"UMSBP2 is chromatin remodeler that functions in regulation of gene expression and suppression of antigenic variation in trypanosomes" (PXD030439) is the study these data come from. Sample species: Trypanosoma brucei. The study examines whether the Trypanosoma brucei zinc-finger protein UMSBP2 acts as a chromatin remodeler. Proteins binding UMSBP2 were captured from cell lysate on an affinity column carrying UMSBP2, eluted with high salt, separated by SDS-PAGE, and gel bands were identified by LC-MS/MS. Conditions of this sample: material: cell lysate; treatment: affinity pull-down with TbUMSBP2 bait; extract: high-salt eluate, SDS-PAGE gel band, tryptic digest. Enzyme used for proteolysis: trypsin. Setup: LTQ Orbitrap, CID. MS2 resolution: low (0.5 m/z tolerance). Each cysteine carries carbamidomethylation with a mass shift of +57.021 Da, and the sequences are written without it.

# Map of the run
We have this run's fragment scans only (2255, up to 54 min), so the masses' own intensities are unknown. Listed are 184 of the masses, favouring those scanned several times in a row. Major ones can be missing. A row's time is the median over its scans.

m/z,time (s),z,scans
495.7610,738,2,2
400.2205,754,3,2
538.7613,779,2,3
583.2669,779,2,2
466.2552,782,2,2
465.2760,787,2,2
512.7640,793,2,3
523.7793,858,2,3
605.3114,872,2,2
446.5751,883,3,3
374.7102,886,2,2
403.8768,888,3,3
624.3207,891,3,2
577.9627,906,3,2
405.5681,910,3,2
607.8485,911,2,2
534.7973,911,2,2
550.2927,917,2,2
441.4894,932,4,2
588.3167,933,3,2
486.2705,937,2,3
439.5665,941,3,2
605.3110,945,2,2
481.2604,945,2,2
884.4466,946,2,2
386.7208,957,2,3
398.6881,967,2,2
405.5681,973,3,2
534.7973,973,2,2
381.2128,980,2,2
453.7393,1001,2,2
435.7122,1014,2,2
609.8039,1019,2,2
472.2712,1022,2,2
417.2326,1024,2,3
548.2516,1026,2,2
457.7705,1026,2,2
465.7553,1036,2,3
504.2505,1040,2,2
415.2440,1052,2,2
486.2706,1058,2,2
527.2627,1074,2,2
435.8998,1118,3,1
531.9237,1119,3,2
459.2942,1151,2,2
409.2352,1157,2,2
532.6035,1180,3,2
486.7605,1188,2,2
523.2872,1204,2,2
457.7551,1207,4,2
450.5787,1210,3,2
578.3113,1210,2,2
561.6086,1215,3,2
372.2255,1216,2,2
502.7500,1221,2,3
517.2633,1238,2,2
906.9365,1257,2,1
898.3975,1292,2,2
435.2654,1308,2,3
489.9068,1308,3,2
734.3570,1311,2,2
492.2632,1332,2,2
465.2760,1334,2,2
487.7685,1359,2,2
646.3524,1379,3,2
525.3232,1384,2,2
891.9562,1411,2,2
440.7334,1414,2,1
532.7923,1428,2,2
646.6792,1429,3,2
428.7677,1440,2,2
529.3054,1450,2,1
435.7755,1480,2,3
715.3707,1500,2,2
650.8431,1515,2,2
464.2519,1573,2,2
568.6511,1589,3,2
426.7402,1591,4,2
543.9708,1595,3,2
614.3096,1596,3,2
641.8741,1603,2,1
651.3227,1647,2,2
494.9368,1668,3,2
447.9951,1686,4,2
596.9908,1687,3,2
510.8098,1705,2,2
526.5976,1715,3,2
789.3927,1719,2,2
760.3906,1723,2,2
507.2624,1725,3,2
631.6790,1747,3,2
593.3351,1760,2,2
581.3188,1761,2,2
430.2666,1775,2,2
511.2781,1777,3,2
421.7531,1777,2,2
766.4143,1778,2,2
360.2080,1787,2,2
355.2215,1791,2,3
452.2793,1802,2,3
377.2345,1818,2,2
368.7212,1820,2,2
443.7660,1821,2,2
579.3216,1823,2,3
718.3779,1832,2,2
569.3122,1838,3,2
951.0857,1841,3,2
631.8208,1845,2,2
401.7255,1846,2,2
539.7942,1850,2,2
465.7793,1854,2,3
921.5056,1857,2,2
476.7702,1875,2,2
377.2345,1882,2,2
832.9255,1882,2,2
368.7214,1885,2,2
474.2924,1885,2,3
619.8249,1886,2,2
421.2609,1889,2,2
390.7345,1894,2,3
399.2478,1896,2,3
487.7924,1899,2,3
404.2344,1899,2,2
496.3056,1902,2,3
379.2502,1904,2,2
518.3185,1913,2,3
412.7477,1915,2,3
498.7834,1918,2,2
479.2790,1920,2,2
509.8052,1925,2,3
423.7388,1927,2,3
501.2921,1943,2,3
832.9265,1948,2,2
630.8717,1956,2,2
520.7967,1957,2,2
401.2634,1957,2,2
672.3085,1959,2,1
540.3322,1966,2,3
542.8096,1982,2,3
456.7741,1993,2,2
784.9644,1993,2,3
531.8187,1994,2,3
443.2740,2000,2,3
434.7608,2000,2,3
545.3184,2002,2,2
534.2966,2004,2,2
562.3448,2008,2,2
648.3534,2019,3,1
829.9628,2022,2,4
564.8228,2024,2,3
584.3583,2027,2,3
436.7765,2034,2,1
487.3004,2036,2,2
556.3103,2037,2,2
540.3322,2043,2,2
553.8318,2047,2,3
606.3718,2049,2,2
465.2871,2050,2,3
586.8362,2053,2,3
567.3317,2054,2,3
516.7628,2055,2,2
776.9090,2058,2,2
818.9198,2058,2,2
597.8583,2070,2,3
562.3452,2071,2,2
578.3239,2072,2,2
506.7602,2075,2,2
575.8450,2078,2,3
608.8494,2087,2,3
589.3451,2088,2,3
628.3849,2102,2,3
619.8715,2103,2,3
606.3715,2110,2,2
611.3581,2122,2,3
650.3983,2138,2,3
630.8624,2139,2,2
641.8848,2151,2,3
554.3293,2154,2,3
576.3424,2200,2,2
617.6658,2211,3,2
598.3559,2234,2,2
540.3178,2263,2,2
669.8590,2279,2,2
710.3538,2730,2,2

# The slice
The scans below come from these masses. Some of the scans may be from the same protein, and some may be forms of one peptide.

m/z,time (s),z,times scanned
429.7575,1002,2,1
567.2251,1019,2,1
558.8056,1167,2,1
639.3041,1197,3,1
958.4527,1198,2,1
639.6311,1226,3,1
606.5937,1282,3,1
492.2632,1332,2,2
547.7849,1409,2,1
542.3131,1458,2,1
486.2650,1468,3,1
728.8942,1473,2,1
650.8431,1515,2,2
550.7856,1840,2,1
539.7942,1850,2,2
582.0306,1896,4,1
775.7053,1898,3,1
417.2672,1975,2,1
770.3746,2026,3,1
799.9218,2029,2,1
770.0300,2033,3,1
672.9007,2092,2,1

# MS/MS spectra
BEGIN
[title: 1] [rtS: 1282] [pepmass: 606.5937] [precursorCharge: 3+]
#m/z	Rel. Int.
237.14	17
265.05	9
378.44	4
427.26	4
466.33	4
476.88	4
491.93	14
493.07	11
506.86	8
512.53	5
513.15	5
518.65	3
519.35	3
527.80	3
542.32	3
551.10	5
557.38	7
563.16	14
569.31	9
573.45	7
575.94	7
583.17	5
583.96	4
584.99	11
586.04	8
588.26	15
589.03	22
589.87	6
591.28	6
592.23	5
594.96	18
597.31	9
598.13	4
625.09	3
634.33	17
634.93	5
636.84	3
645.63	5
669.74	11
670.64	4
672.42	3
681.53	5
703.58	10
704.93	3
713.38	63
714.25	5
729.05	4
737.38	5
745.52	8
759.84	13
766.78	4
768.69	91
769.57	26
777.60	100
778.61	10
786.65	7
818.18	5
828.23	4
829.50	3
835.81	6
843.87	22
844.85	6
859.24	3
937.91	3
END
Assignment: unassigned

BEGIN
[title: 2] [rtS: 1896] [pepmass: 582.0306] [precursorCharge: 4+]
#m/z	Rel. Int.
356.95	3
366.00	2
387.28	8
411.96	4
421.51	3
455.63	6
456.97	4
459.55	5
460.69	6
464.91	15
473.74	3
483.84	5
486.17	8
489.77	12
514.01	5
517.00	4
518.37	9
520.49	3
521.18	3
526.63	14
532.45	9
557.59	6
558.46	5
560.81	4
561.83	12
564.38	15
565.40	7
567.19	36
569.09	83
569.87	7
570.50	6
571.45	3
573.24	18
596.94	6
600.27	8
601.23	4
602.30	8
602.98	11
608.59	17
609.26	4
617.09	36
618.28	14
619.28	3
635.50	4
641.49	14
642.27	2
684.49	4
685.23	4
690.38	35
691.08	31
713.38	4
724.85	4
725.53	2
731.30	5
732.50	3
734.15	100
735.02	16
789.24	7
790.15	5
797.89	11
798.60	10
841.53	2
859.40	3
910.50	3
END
Assignment: QQM(+15.99)VDLQSFSIDHFESNKR (confidence 0.99)
Source protein: Thimet oligopeptidase A, putative (Tb07.8P12.250, Q57U35)
Labelled peaks:
573.24	y9^2
617.09	y10^2
690.38	y11^2
734.15	y12^2
489.77	y12^3
797.89	y13^2
532.45	y13^3
641.49	y16^3
731.30	b6
859.40	b7
387.28	b3-NH3
600.27	b5-H2O
608.59	y15^3 or y10-NH3^2

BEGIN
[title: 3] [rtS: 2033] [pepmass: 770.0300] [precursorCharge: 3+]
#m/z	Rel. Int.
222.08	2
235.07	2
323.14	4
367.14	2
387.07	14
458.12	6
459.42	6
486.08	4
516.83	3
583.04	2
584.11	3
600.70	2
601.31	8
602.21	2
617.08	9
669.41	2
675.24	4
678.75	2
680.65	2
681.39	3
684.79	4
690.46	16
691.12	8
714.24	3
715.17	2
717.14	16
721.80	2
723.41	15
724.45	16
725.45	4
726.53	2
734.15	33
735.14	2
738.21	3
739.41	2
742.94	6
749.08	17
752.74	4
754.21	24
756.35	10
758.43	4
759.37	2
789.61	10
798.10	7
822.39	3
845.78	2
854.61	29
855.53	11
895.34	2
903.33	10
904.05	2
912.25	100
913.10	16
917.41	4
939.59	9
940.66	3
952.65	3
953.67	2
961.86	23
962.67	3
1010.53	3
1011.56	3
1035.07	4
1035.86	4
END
Against scan 2, the neutral mass is about 17.03 Da lighter. The peaks in common include that scan's y10^2, y12^2 and y13^2. Shifted by that mass: that scan's b6 to 714.24.
Assignment: (-17.03)-QQM(+15.99)VDLQSFSIDHFESNKR (confidence 0.99)
Source protein: Thimet oligopeptidase A, putative (Tb07.8P12.250, Q57U35)
Labelled peaks:
917.41	y7
617.08	y10^2
734.15	y12^2
798.10	y13^2
854.61	y14^2
912.25	y15^2
961.86	y16^2
1035.07	y17^2
387.07	b3
486.08	b4
601.31	b5
714.24	b6
222.08	b2-H2O
690.46	y11^2 or y17^3
602.21	b5 M+1

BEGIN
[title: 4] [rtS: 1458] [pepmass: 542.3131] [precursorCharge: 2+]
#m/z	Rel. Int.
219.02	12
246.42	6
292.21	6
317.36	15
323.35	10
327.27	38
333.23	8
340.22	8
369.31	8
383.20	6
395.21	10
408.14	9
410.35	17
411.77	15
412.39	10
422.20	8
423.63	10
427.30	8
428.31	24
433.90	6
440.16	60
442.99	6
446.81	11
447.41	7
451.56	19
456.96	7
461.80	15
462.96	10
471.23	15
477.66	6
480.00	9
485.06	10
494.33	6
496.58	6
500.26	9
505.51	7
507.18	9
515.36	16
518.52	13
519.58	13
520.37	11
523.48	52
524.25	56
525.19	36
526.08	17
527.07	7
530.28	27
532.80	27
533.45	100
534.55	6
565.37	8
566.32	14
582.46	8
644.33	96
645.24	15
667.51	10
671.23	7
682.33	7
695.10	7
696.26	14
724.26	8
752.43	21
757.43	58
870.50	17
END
Assignment: AAALLTPEAAR (confidence 0.95)
Source protein: CSD domain-containing protein (TB927.1.4410, Q4GYD7)
Labelled peaks:
644.33	y6
757.43	y7
870.50	y8
471.23	y9^2
327.27	b4
440.16	b5
422.20	b5-H2O
533.45	parent-H2O^2
645.24	y6 M+1

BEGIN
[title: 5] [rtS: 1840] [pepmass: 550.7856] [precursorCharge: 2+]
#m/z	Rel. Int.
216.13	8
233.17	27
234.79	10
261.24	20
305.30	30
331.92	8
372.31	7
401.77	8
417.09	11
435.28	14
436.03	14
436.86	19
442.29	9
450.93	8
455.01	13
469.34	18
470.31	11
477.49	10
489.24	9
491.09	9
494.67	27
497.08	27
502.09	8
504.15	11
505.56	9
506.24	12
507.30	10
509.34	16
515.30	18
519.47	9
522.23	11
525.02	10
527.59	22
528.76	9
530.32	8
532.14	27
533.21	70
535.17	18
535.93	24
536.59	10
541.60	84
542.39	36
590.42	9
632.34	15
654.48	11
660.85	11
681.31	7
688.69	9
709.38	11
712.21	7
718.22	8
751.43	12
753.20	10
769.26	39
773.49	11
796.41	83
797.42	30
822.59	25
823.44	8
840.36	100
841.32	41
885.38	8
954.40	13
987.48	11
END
Assignment: LFADIVDASK + a sodium ion in place of a proton (+21.982 Da) (site open) (confidence 0.90)
Source protein: Thimet oligopeptidase A, putative (Tb07.8P12.250, Q57U35)
Labelled peaks:
305.30	y3
519.47	y5
632.34	y6
769.26	y7
840.36	y8
987.48	y9
261.24	b2
469.34	b4
681.31	b6
796.41	b7
954.40	b9
216.13	y2-H2O
751.43	y7-H2O
233.17	a2
541.60	parent-H2O^2
797.42	b7 M+1
841.32	y8 M+1

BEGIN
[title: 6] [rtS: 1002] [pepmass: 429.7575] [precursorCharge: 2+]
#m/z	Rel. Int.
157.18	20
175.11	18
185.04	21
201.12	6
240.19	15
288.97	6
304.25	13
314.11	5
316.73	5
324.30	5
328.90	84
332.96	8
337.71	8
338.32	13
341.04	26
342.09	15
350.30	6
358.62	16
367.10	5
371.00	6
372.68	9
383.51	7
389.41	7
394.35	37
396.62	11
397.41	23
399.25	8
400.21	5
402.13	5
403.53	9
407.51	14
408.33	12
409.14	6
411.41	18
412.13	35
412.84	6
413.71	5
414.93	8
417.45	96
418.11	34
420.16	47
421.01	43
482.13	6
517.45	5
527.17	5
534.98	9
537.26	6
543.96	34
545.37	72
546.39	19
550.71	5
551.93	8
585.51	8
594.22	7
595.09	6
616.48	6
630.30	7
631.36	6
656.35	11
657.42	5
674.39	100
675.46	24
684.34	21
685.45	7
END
Assignment: ALEKLER (confidence 0.95)
Source protein: Thimet oligopeptidase A, putative (Tb07.8P12.250, Q57U35)
Labelled peaks:
175.11	y1
304.25	y2
417.45	y3
545.37	y4
674.39	y5
337.71	y5^2
394.35	y6^2
185.04	b2
314.11	b3
684.34	b6
399.25	y3-H2O
537.26	b5-H2O
157.18	a2 or y1-H2O
656.35	y5-H2O or a6
546.39	y4 M+1
675.46	y5 M+1
685.45	b6 M+1

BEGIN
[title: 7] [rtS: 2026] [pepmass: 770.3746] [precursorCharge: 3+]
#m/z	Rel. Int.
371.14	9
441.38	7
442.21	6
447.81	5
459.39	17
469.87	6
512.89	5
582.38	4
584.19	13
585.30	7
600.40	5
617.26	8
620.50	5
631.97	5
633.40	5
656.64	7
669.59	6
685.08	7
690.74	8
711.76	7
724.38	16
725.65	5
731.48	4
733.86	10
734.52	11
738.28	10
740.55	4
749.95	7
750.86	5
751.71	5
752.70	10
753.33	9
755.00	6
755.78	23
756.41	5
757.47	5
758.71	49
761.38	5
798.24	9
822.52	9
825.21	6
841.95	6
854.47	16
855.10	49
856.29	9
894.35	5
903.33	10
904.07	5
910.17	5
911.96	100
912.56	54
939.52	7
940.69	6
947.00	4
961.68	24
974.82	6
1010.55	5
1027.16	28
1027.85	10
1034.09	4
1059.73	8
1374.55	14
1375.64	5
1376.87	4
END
Compared with scan 3, the neutral mass is about 1.03 Da heavier. The peaks in common include scan 3's y12^2, y13^2, y14^2, y15^2 and y16^2.
Assignment: QQMVDLQSFSIDHFESNKR (confidence 0.99)
Source protein: Thimet oligopeptidase A, putative (Tb07.8P12.250, Q57U35)
Labelled peaks:
633.40	y5
733.86	y12^2
798.24	y13^2
854.47	y14^2
911.96	y15^2
961.68	y16^2
1027.16	y17^2
947.00	b16^2
371.14	b3-NH3
584.19	b5-H2O
1374.55	b12-H2O
459.39	y7^2 or a4

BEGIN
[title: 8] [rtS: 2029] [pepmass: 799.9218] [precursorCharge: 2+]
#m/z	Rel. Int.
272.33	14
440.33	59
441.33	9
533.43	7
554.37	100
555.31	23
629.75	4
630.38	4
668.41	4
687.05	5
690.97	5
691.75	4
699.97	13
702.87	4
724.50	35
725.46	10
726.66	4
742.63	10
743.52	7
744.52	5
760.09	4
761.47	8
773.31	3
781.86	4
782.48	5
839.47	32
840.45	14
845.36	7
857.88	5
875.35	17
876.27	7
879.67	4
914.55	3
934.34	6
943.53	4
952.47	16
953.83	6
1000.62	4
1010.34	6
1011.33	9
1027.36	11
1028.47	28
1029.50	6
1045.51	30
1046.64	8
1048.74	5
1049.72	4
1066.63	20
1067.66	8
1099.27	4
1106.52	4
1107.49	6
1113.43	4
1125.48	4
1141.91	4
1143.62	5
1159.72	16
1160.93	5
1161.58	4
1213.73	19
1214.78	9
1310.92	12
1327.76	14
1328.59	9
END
Assignment: not identified

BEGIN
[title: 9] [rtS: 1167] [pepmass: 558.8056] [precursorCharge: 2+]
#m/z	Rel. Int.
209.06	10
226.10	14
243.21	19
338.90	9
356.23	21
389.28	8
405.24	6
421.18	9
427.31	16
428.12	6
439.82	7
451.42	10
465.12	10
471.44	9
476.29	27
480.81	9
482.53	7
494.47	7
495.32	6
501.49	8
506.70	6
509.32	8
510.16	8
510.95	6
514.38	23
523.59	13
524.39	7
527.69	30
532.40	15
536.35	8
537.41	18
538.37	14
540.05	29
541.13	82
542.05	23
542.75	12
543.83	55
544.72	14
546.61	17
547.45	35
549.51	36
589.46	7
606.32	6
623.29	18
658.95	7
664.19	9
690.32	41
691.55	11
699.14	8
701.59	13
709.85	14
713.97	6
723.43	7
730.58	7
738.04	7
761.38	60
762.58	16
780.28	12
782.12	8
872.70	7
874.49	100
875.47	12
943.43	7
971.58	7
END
Assignment: NQIATLSGGQK (confidence 0.99)
Source protein: ATP-binding cassette protein, putative (Tb10.329.0040, Q389P2)
Labelled peaks:
389.28	y4
476.29	y5
589.46	y6
690.32	y7
761.38	y8
874.49	y9
243.21	b2
356.23	b3
427.31	b4
226.10	b2-NH3
510.16	b5-H2O
623.29	b6-H2O
549.51	parent-H2O^2
428.12	b4 M+1
762.58	y8 M+1
875.47	y9 M+1

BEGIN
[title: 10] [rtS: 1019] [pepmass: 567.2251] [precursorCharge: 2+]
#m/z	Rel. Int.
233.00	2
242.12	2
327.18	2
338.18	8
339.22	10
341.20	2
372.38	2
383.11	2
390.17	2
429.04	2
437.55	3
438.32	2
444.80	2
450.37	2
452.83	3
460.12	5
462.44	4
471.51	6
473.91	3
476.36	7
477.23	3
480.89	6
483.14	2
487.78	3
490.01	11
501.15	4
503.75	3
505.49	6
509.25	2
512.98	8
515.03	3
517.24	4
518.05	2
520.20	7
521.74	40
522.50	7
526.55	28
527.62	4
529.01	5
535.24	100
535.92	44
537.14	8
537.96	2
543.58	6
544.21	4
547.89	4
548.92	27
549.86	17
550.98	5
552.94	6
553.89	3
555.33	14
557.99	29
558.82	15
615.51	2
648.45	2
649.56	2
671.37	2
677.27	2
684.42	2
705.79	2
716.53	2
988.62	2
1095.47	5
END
Assignment: unidentified

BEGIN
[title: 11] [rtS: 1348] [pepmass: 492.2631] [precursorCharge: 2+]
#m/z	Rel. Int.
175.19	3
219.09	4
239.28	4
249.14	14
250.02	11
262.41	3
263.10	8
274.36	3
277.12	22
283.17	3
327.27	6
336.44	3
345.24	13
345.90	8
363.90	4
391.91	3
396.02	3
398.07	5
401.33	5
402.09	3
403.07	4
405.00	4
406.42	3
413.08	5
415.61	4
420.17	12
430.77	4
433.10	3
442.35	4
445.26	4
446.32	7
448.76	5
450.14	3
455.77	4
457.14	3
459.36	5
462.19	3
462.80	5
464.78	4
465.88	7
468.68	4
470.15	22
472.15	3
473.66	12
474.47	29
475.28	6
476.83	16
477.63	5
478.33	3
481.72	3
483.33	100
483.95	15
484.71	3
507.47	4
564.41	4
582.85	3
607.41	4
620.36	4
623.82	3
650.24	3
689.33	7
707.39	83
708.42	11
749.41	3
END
Assignment: IYSLSSASR (confidence 0.99)
Source protein: Thimet oligopeptidase A, putative (Tb07.8P12.250, Q57U35)
Labelled peaks:
175.19	y1
420.17	y4
620.36	y6
707.39	y7
277.12	b2
564.41	b5
689.33	y7-H2O
345.24	y7-H2O^2
249.14	a2
483.33	parent-H2O^2
708.42	y7 M+1

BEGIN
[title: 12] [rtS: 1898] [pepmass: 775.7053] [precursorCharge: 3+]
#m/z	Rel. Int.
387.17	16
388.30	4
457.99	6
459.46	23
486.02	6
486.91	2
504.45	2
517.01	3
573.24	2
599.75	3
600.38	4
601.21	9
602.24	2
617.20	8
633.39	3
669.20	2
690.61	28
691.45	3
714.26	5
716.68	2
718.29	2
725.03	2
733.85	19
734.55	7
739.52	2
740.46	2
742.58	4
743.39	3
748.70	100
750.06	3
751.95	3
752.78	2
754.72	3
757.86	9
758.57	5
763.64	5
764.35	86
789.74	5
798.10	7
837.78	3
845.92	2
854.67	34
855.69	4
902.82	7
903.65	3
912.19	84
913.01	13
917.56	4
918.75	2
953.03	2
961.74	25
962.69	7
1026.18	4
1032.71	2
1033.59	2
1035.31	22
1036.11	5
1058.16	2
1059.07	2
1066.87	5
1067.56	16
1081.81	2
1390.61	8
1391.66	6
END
Same neutral mass as scan 2, in a different charge state and at about the same time. The peaks in common include scan 2's y9^2, y12^2 and y13^2.
Assignment: QQM(+15.99)VDLQSFSIDHFESNKR (confidence 0.99)
Source protein: Thimet oligopeptidase A, putative (Tb07.8P12.250, Q57U35)
Labelled peaks:
504.45	y4
633.39	y5
917.56	y7
459.46	y7^2
573.24	y9^2
733.85	y12^2
798.10	y13^2
854.67	y14^2
912.19	y15^2
961.74	y16^2
1035.31	y17^2
387.17	b3-NH3
601.21	b5-NH3
714.26	b6-NH3
1390.61	b12-H2O
764.35	b13-H2O^2
690.61	y11^2 or y17^3
388.30	b3-NH3 M+1
602.24	b5-NH3 M+1
918.75	y7 M+1

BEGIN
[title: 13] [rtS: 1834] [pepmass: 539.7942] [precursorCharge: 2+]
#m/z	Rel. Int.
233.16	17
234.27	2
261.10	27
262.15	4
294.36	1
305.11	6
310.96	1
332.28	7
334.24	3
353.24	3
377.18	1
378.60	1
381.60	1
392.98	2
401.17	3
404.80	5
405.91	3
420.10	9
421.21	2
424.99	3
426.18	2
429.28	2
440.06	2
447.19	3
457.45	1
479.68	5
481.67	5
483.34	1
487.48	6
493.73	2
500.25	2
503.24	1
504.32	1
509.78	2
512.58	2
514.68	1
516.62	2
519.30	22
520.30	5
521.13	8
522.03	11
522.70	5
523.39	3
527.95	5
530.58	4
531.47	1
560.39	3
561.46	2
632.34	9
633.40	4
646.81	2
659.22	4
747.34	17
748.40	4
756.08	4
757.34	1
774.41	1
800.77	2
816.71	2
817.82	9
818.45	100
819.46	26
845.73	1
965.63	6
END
Compared with scan 5, this peptide measures about 21.98 Da lighter. Recurring here: that scan's b2, y3, y5 and y6. Shifted by that mass: scan 5's b4 to 447.19, b6 to 659.22, y7 to 747.34, y8 to 818.45, y9 to 965.63.
Assignment: LFADIVDASK (confidence 0.99)
Source protein: Thimet oligopeptidase A, putative (Tb07.8P12.250, Q57U35)
Labelled peaks:
305.11	y3
420.10	y4
519.30	y5
632.34	y6
747.34	y7
818.45	y8
965.63	y9
261.10	b2
332.28	b3
447.19	b4
560.39	b5
659.22	b6
233.16	a2
421.21	y4 M+1
520.30	y5 M+1
633.40	y6 M+1
748.40	y7 M+1
819.46	y8 M+1

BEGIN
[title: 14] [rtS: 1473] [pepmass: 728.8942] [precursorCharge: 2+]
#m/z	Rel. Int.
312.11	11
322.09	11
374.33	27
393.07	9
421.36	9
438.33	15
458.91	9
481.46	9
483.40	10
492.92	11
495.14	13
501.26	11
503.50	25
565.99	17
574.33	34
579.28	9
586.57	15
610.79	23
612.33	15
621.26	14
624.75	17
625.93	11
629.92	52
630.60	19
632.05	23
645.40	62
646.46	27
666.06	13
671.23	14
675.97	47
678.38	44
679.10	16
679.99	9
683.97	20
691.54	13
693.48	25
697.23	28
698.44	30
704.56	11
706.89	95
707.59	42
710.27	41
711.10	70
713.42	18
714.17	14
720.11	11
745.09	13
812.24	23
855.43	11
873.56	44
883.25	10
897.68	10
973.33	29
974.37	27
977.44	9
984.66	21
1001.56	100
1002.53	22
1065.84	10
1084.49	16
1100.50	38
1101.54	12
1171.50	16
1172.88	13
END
Assignment: TPSAVQEVAAEAKR (confidence 0.99)
Source protein: Thimet oligopeptidase A, putative (Tb07.8P12.250, Q57U35)
Labelled peaks:
374.33	y3
503.50	y4
574.33	y5
645.40	y6
873.56	y8
1001.56	y9
501.26	y9^2
1100.50	y10
1171.50	y11
586.57	y11^2
629.92	y12^2
678.38	y13^2
713.42	b7
438.33	b5-H2O
720.11	parent-H2O^2
646.46	y6 M+1
1002.53	y9 M+1
1101.54	y10 M+1

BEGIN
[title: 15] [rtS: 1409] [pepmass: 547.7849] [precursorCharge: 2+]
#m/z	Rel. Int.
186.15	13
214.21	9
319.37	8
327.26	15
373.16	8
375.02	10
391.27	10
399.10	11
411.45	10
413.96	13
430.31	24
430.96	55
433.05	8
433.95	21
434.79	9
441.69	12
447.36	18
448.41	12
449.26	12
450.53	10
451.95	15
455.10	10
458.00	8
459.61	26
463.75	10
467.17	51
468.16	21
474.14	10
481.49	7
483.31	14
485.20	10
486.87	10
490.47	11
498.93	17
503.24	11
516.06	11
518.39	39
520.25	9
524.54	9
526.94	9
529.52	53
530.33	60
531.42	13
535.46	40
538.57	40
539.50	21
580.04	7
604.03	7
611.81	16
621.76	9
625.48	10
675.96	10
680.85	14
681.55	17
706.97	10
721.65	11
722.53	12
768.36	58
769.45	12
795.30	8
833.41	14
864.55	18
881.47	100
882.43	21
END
Assignment: NVLSYAQGSR (confidence 0.99)
Source protein: PUM-HD domain-containing protein (Tb11.01.6600, Q381T9)
Labelled peaks:
319.37	y3
447.36	y4
518.39	y5
681.55	y6
768.36	y7
881.47	y8
214.21	b2
327.26	b3
833.41	b8
186.15	a2
538.57	parent-H2O^2
769.45	y7 M+1
882.43	y8 M+1

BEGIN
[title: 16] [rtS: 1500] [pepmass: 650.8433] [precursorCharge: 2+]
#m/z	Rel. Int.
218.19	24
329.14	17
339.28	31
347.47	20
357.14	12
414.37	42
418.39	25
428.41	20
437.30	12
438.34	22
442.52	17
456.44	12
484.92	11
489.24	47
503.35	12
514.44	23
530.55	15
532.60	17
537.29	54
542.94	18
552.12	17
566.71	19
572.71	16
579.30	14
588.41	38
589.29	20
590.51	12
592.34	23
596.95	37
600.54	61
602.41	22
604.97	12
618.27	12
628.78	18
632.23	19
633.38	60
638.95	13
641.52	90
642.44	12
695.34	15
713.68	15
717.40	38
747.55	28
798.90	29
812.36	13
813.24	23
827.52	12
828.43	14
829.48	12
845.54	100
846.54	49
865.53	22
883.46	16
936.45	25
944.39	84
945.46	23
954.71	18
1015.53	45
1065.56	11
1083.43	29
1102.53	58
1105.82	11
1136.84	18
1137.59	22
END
Against scan 14, the neutral mass is about 156.10 Da lighter. Shifted by that mass: that scan's y3 to 218.19 (y2 here), y5 to 418.39 (y4 here), y6 to 489.24 (y5 here), y8 to 717.40 (y7 here), y9 to 845.54 (y8 here).
Assignment: TPSAVQEVAAEAK (confidence 0.99)
Source protein: Thimet oligopeptidase A, putative (Tb07.8P12.250, Q57U35)
Labelled peaks:
218.19	y2
418.39	y4
489.24	y5
588.41	y6
717.40	y7
845.54	y8
944.39	y9
1015.53	y10
1102.53	y11
600.54	y12^2
357.14	b4
456.44	b5
812.36	b8
883.46	b9
1083.43	b11
828.43	y8-NH3
339.28	b4-H2O
438.34	b5-H2O
695.34	b7-H2O
865.53	b9-H2O
936.45	b10-H2O
1065.56	b11-H2O
1137.59	b12-NH3
428.41	a5
329.14	a4 or y3-H2O
641.52	parent-H2O^2
846.54	y8 M+1
945.46	y9 M+1

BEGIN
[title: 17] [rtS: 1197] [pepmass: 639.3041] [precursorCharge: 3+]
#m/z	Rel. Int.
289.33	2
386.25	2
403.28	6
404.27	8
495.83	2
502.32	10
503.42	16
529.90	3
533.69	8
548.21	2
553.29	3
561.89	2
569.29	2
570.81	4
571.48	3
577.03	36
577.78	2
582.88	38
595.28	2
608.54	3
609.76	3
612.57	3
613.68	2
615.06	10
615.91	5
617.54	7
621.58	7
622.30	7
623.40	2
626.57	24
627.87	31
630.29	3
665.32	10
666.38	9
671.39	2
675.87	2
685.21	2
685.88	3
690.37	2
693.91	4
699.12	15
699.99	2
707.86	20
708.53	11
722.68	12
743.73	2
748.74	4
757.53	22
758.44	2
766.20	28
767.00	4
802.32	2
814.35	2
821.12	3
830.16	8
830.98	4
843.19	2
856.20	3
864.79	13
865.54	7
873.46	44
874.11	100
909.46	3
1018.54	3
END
Assignment: AVSQSNTYRDEYVNGGR (confidence 0.99)
Source protein: a variant or close relative of Thimet oligopeptidase A, putative (Tb07.8P12.250, Q57U35)
Labelled peaks:
289.33	y3
403.28	y4
502.32	y5
909.46	y8
533.69	y9^2
615.06	y10^2
722.68	y12^2
766.20	y13^2
830.16	y14^2
873.46	y15^2
582.88	y15^3
386.25	b4
561.89	b10^2
626.57	b11^2
707.86	b12^2
757.53	b13^2
814.35	b14^2
665.32	y6 or y11^2
864.79	y15-H2O^2 or y15-NH3^2

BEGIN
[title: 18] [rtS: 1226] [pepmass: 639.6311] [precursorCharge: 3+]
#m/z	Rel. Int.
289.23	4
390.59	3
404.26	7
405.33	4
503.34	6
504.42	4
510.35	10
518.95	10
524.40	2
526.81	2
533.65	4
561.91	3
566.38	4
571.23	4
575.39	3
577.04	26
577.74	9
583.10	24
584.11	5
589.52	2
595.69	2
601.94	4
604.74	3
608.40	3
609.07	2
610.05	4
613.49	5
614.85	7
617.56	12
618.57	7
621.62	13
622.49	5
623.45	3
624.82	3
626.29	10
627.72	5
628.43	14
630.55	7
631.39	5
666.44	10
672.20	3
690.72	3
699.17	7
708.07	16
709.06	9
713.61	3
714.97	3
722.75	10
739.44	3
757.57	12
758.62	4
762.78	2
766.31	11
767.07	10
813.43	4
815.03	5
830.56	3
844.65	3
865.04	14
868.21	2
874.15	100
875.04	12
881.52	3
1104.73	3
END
Against scan 17, this peptide measures about 0.98 Da heavier. Shared peaks include scan 17's b10^2, b11^2, b12^2, y3, y12^2, y13^2, y14^2 and y15^3.
Assignment: AVSQSNTYRDEYVN(+0.98)GGR (confidence 0.98)
Source protein: a variant or close relative of Thimet oligopeptidase A, putative (Tb07.8P12.250, Q57U35)
Labelled peaks:
289.23	y3
404.26	y4
503.34	y5
666.44	y6
722.75	y12^2
766.31	y13^2
830.56	y14^2
874.15	y15^2
583.10	y15^3
561.91	b10^2
626.29	b11^2
708.07	b12^2
815.03	b14^2
865.04	y15-H2O^2
617.56	b11-H2O^2
757.57	b13^2 or y13-H2O^2

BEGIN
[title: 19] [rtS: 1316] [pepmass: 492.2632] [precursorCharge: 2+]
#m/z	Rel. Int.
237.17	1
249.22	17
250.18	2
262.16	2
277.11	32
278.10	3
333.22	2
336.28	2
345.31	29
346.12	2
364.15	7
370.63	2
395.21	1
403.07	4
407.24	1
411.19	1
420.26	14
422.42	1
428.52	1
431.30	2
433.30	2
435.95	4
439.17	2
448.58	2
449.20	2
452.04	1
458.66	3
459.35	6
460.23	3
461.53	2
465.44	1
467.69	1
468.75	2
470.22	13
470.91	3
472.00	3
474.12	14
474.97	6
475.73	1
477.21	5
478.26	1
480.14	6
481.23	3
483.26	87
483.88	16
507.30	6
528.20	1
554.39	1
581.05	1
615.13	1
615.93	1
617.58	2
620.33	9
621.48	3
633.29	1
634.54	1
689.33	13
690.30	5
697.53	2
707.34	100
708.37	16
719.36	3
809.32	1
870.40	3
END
The same precursor as scan 11. The peaks in common include that scan's b2, y4, y6 and y7.
Assignment: IYSLSSASR (confidence 0.99)
Source protein: Thimet oligopeptidase A, putative (Tb07.8P12.250, Q57U35)
Labelled peaks:
262.16	y2
333.22	y3
420.26	y4
507.30	y5
620.33	y6
707.34	y7
870.40	y8
277.11	b2
364.15	b3
477.21	b4
403.07	y4-NH3
689.33	y7-H2O
345.31	y7-H2O^2
459.35	b4-H2O
249.22	a2
483.26	parent-H2O^2
478.26	b4 M+1
621.48	y6 M+1
708.37	y7 M+1

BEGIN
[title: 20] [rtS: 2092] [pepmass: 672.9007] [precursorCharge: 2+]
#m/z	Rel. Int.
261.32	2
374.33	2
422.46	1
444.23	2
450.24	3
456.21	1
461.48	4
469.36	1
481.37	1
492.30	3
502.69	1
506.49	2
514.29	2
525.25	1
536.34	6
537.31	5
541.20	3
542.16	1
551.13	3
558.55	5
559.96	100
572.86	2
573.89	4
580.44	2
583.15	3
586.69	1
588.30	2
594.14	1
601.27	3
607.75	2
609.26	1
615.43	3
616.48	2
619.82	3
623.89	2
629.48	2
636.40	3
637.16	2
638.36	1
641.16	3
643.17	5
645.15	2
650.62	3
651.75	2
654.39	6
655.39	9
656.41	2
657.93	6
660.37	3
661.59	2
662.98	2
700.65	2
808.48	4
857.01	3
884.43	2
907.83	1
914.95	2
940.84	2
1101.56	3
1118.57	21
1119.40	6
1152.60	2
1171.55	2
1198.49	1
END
Assignment: ILPNVYALSLNK (confidence 0.99)
Source protein: PUM-HD domain-containing protein (Tb11.01.6600, Q381T9)
Labelled peaks:
808.48	y7
1118.57	y10
559.96	y10^2
537.31	b5
884.43	b8
1101.56	y10-NH3
1119.40	y10 M+1

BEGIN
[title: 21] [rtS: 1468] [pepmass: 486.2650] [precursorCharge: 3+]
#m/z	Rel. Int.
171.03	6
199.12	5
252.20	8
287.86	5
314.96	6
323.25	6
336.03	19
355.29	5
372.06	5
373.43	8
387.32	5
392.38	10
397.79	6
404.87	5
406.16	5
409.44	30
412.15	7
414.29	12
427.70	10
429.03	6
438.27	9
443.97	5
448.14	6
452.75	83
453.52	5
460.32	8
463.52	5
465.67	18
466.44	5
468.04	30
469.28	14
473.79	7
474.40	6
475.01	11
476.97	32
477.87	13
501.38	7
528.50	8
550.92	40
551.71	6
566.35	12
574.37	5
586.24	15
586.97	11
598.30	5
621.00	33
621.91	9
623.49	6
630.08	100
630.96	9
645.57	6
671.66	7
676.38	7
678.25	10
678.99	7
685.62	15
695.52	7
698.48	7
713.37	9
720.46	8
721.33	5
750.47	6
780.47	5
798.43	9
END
Same neutral mass as scan 14, in a different charge state and at about the same time. Shared peaks include that scan's b7, y5, y9^2, y11^2, y12^2 and y13^2.
Assignment: TPSAVQEVAAEAKR (confidence 0.99)
Source protein: Thimet oligopeptidase A, putative (Tb07.8P12.250, Q57U35)
Labelled peaks:
252.20	y4^2
574.37	y5
501.38	y9^2
550.92	y10^2
586.24	y11^2
630.08	y12^2
678.25	y13^2
452.75	y13^3
199.12	b2
713.37	b7
621.00	y12-H2O^2
438.27	b5-H2O
566.35	b6-H2O
171.03	a2

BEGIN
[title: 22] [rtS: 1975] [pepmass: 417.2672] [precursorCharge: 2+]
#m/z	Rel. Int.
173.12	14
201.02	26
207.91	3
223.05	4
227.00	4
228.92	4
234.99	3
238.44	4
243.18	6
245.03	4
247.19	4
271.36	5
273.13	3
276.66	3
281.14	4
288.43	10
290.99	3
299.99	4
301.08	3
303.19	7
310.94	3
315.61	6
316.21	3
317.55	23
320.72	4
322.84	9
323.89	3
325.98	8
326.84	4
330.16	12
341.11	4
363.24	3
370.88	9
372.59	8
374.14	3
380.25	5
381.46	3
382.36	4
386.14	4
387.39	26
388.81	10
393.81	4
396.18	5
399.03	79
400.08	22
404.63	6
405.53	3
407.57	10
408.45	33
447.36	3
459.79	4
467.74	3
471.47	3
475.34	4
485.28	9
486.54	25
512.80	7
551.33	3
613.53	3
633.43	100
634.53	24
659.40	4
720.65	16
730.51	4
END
Assignment: ISFVVLR (confidence 0.99)
Source protein: asparagine--tRNA ligase (Tb04.1H19.630, Q584F6)
Labelled peaks:
288.43	y2
387.39	y3
486.54	y4
633.43	y5
317.55	y5^2
720.65	y6
201.02	b2
447.36	b4
271.36	y2-NH3
330.16	b3-H2O
173.12	a2
408.45	parent-H2O^2
634.53	y5 M+1

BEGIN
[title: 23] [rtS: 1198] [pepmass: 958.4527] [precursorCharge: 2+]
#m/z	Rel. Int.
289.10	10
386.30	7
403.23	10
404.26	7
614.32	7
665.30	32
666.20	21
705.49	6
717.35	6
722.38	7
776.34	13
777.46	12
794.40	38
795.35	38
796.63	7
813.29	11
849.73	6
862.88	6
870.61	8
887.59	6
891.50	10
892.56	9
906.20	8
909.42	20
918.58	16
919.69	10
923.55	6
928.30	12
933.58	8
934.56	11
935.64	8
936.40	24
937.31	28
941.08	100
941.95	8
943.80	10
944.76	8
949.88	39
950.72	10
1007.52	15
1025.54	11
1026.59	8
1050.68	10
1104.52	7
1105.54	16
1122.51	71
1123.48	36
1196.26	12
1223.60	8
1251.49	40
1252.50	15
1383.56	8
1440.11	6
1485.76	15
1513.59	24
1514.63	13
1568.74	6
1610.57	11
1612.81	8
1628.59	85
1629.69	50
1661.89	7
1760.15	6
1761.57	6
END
The same neutral mass as scan 17, at another charge and at about the same time. Recurring here: that scan's y3, y4, y8 and y12^2.
Assignment: AVSQSNTYRDEYVNGGR (confidence 0.99)
Source protein: a variant or close relative of Thimet oligopeptidase A, putative (Tb07.8P12.250, Q57U35)
Labelled peaks:
289.10	y3
403.23	y4
665.30	y6
794.40	y7
909.42	y8
722.38	y12^2
1007.52	b9
1122.51	b10
1251.49	b11
1513.59	b13
776.34	y7-H2O
1104.52	b10-H2O
1105.54	b10-NH3
1223.60	a11
949.88	parent-H2O^2
1123.48	b10 M+1
1252.50	b11 M+1
1514.63	b13 M+1

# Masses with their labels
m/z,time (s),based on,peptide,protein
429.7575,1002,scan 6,ALEKLER,Tb07.8P12.250
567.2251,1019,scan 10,unassigned,-
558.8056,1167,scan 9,NQIATLSGGQK,"ATP-binding cassette protein, putative (Q389P2)"
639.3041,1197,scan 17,AVSQSNTYRDEYVNGGR,a variant or close relative of Tb07.8P12.250
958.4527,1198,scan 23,AVSQSNTYRDEYVNGGR,a variant or close relative of Tb07.8P12.250
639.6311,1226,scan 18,AVSQSNTYRDEYVN(+0.98)GGR,a variant or close relative of Tb07.8P12.250
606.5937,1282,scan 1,unassigned,-
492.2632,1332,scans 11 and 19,IYSLSSASR,Tb07.8P12.250
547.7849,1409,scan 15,NVLSYAQGSR,PUM-HD domain-containing protein (Q381T9)
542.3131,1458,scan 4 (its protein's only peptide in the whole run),AAALLTPEAAR,CSD domain-containing protein (Q4GYD7) (rests on one peptide)
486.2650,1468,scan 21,TPSAVQEVAAEAKR,Tb07.8P12.250
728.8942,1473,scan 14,TPSAVQEVAAEAKR,Tb07.8P12.250
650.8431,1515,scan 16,TPSAVQEVAAEAK,Tb07.8P12.250
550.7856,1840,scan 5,"LFADIVDASK plus a sodium ion in place of a proton (+21.982 Da), site not determined",Tb07.8P12.250
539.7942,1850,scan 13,LFADIVDASK,Tb07.8P12.250
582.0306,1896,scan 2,QQM(+15.99)VDLQSFSIDHFESNKR,Tb07.8P12.250
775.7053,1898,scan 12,QQM(+15.99)VDLQSFSIDHFESNKR,Tb07.8P12.250
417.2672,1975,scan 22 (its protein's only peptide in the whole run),ISFVVLR,Tb04.1H19.630 (rests on one peptide)
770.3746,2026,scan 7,QQMVDLQSFSIDHFESNKR,Tb07.8P12.250
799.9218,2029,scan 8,unassigned,-
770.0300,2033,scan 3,(-17.03)-QQM(+15.99)VDLQSFSIDHFESNKR,Tb07.8P12.250
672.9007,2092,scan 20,ILPNVYALSLNK,PUM-HD domain-containing protein (Q381T9)

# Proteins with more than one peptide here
- Scans 2, 3, 5, 6, 7, 11, 12, 13, 14, 16, 17, 18, 19, 21 and 23: 7 peptides of Thimet oligopeptidase A, putative (Tb07.8P12.250, Q57U35) or of its close relatives.
- Scans 15 and 20: 2 peptides of PUM-HD domain-containing protein (Tb11.01.6600, Q381T9). These scans cover residues 46-57 and 486-495 of its 704 residues.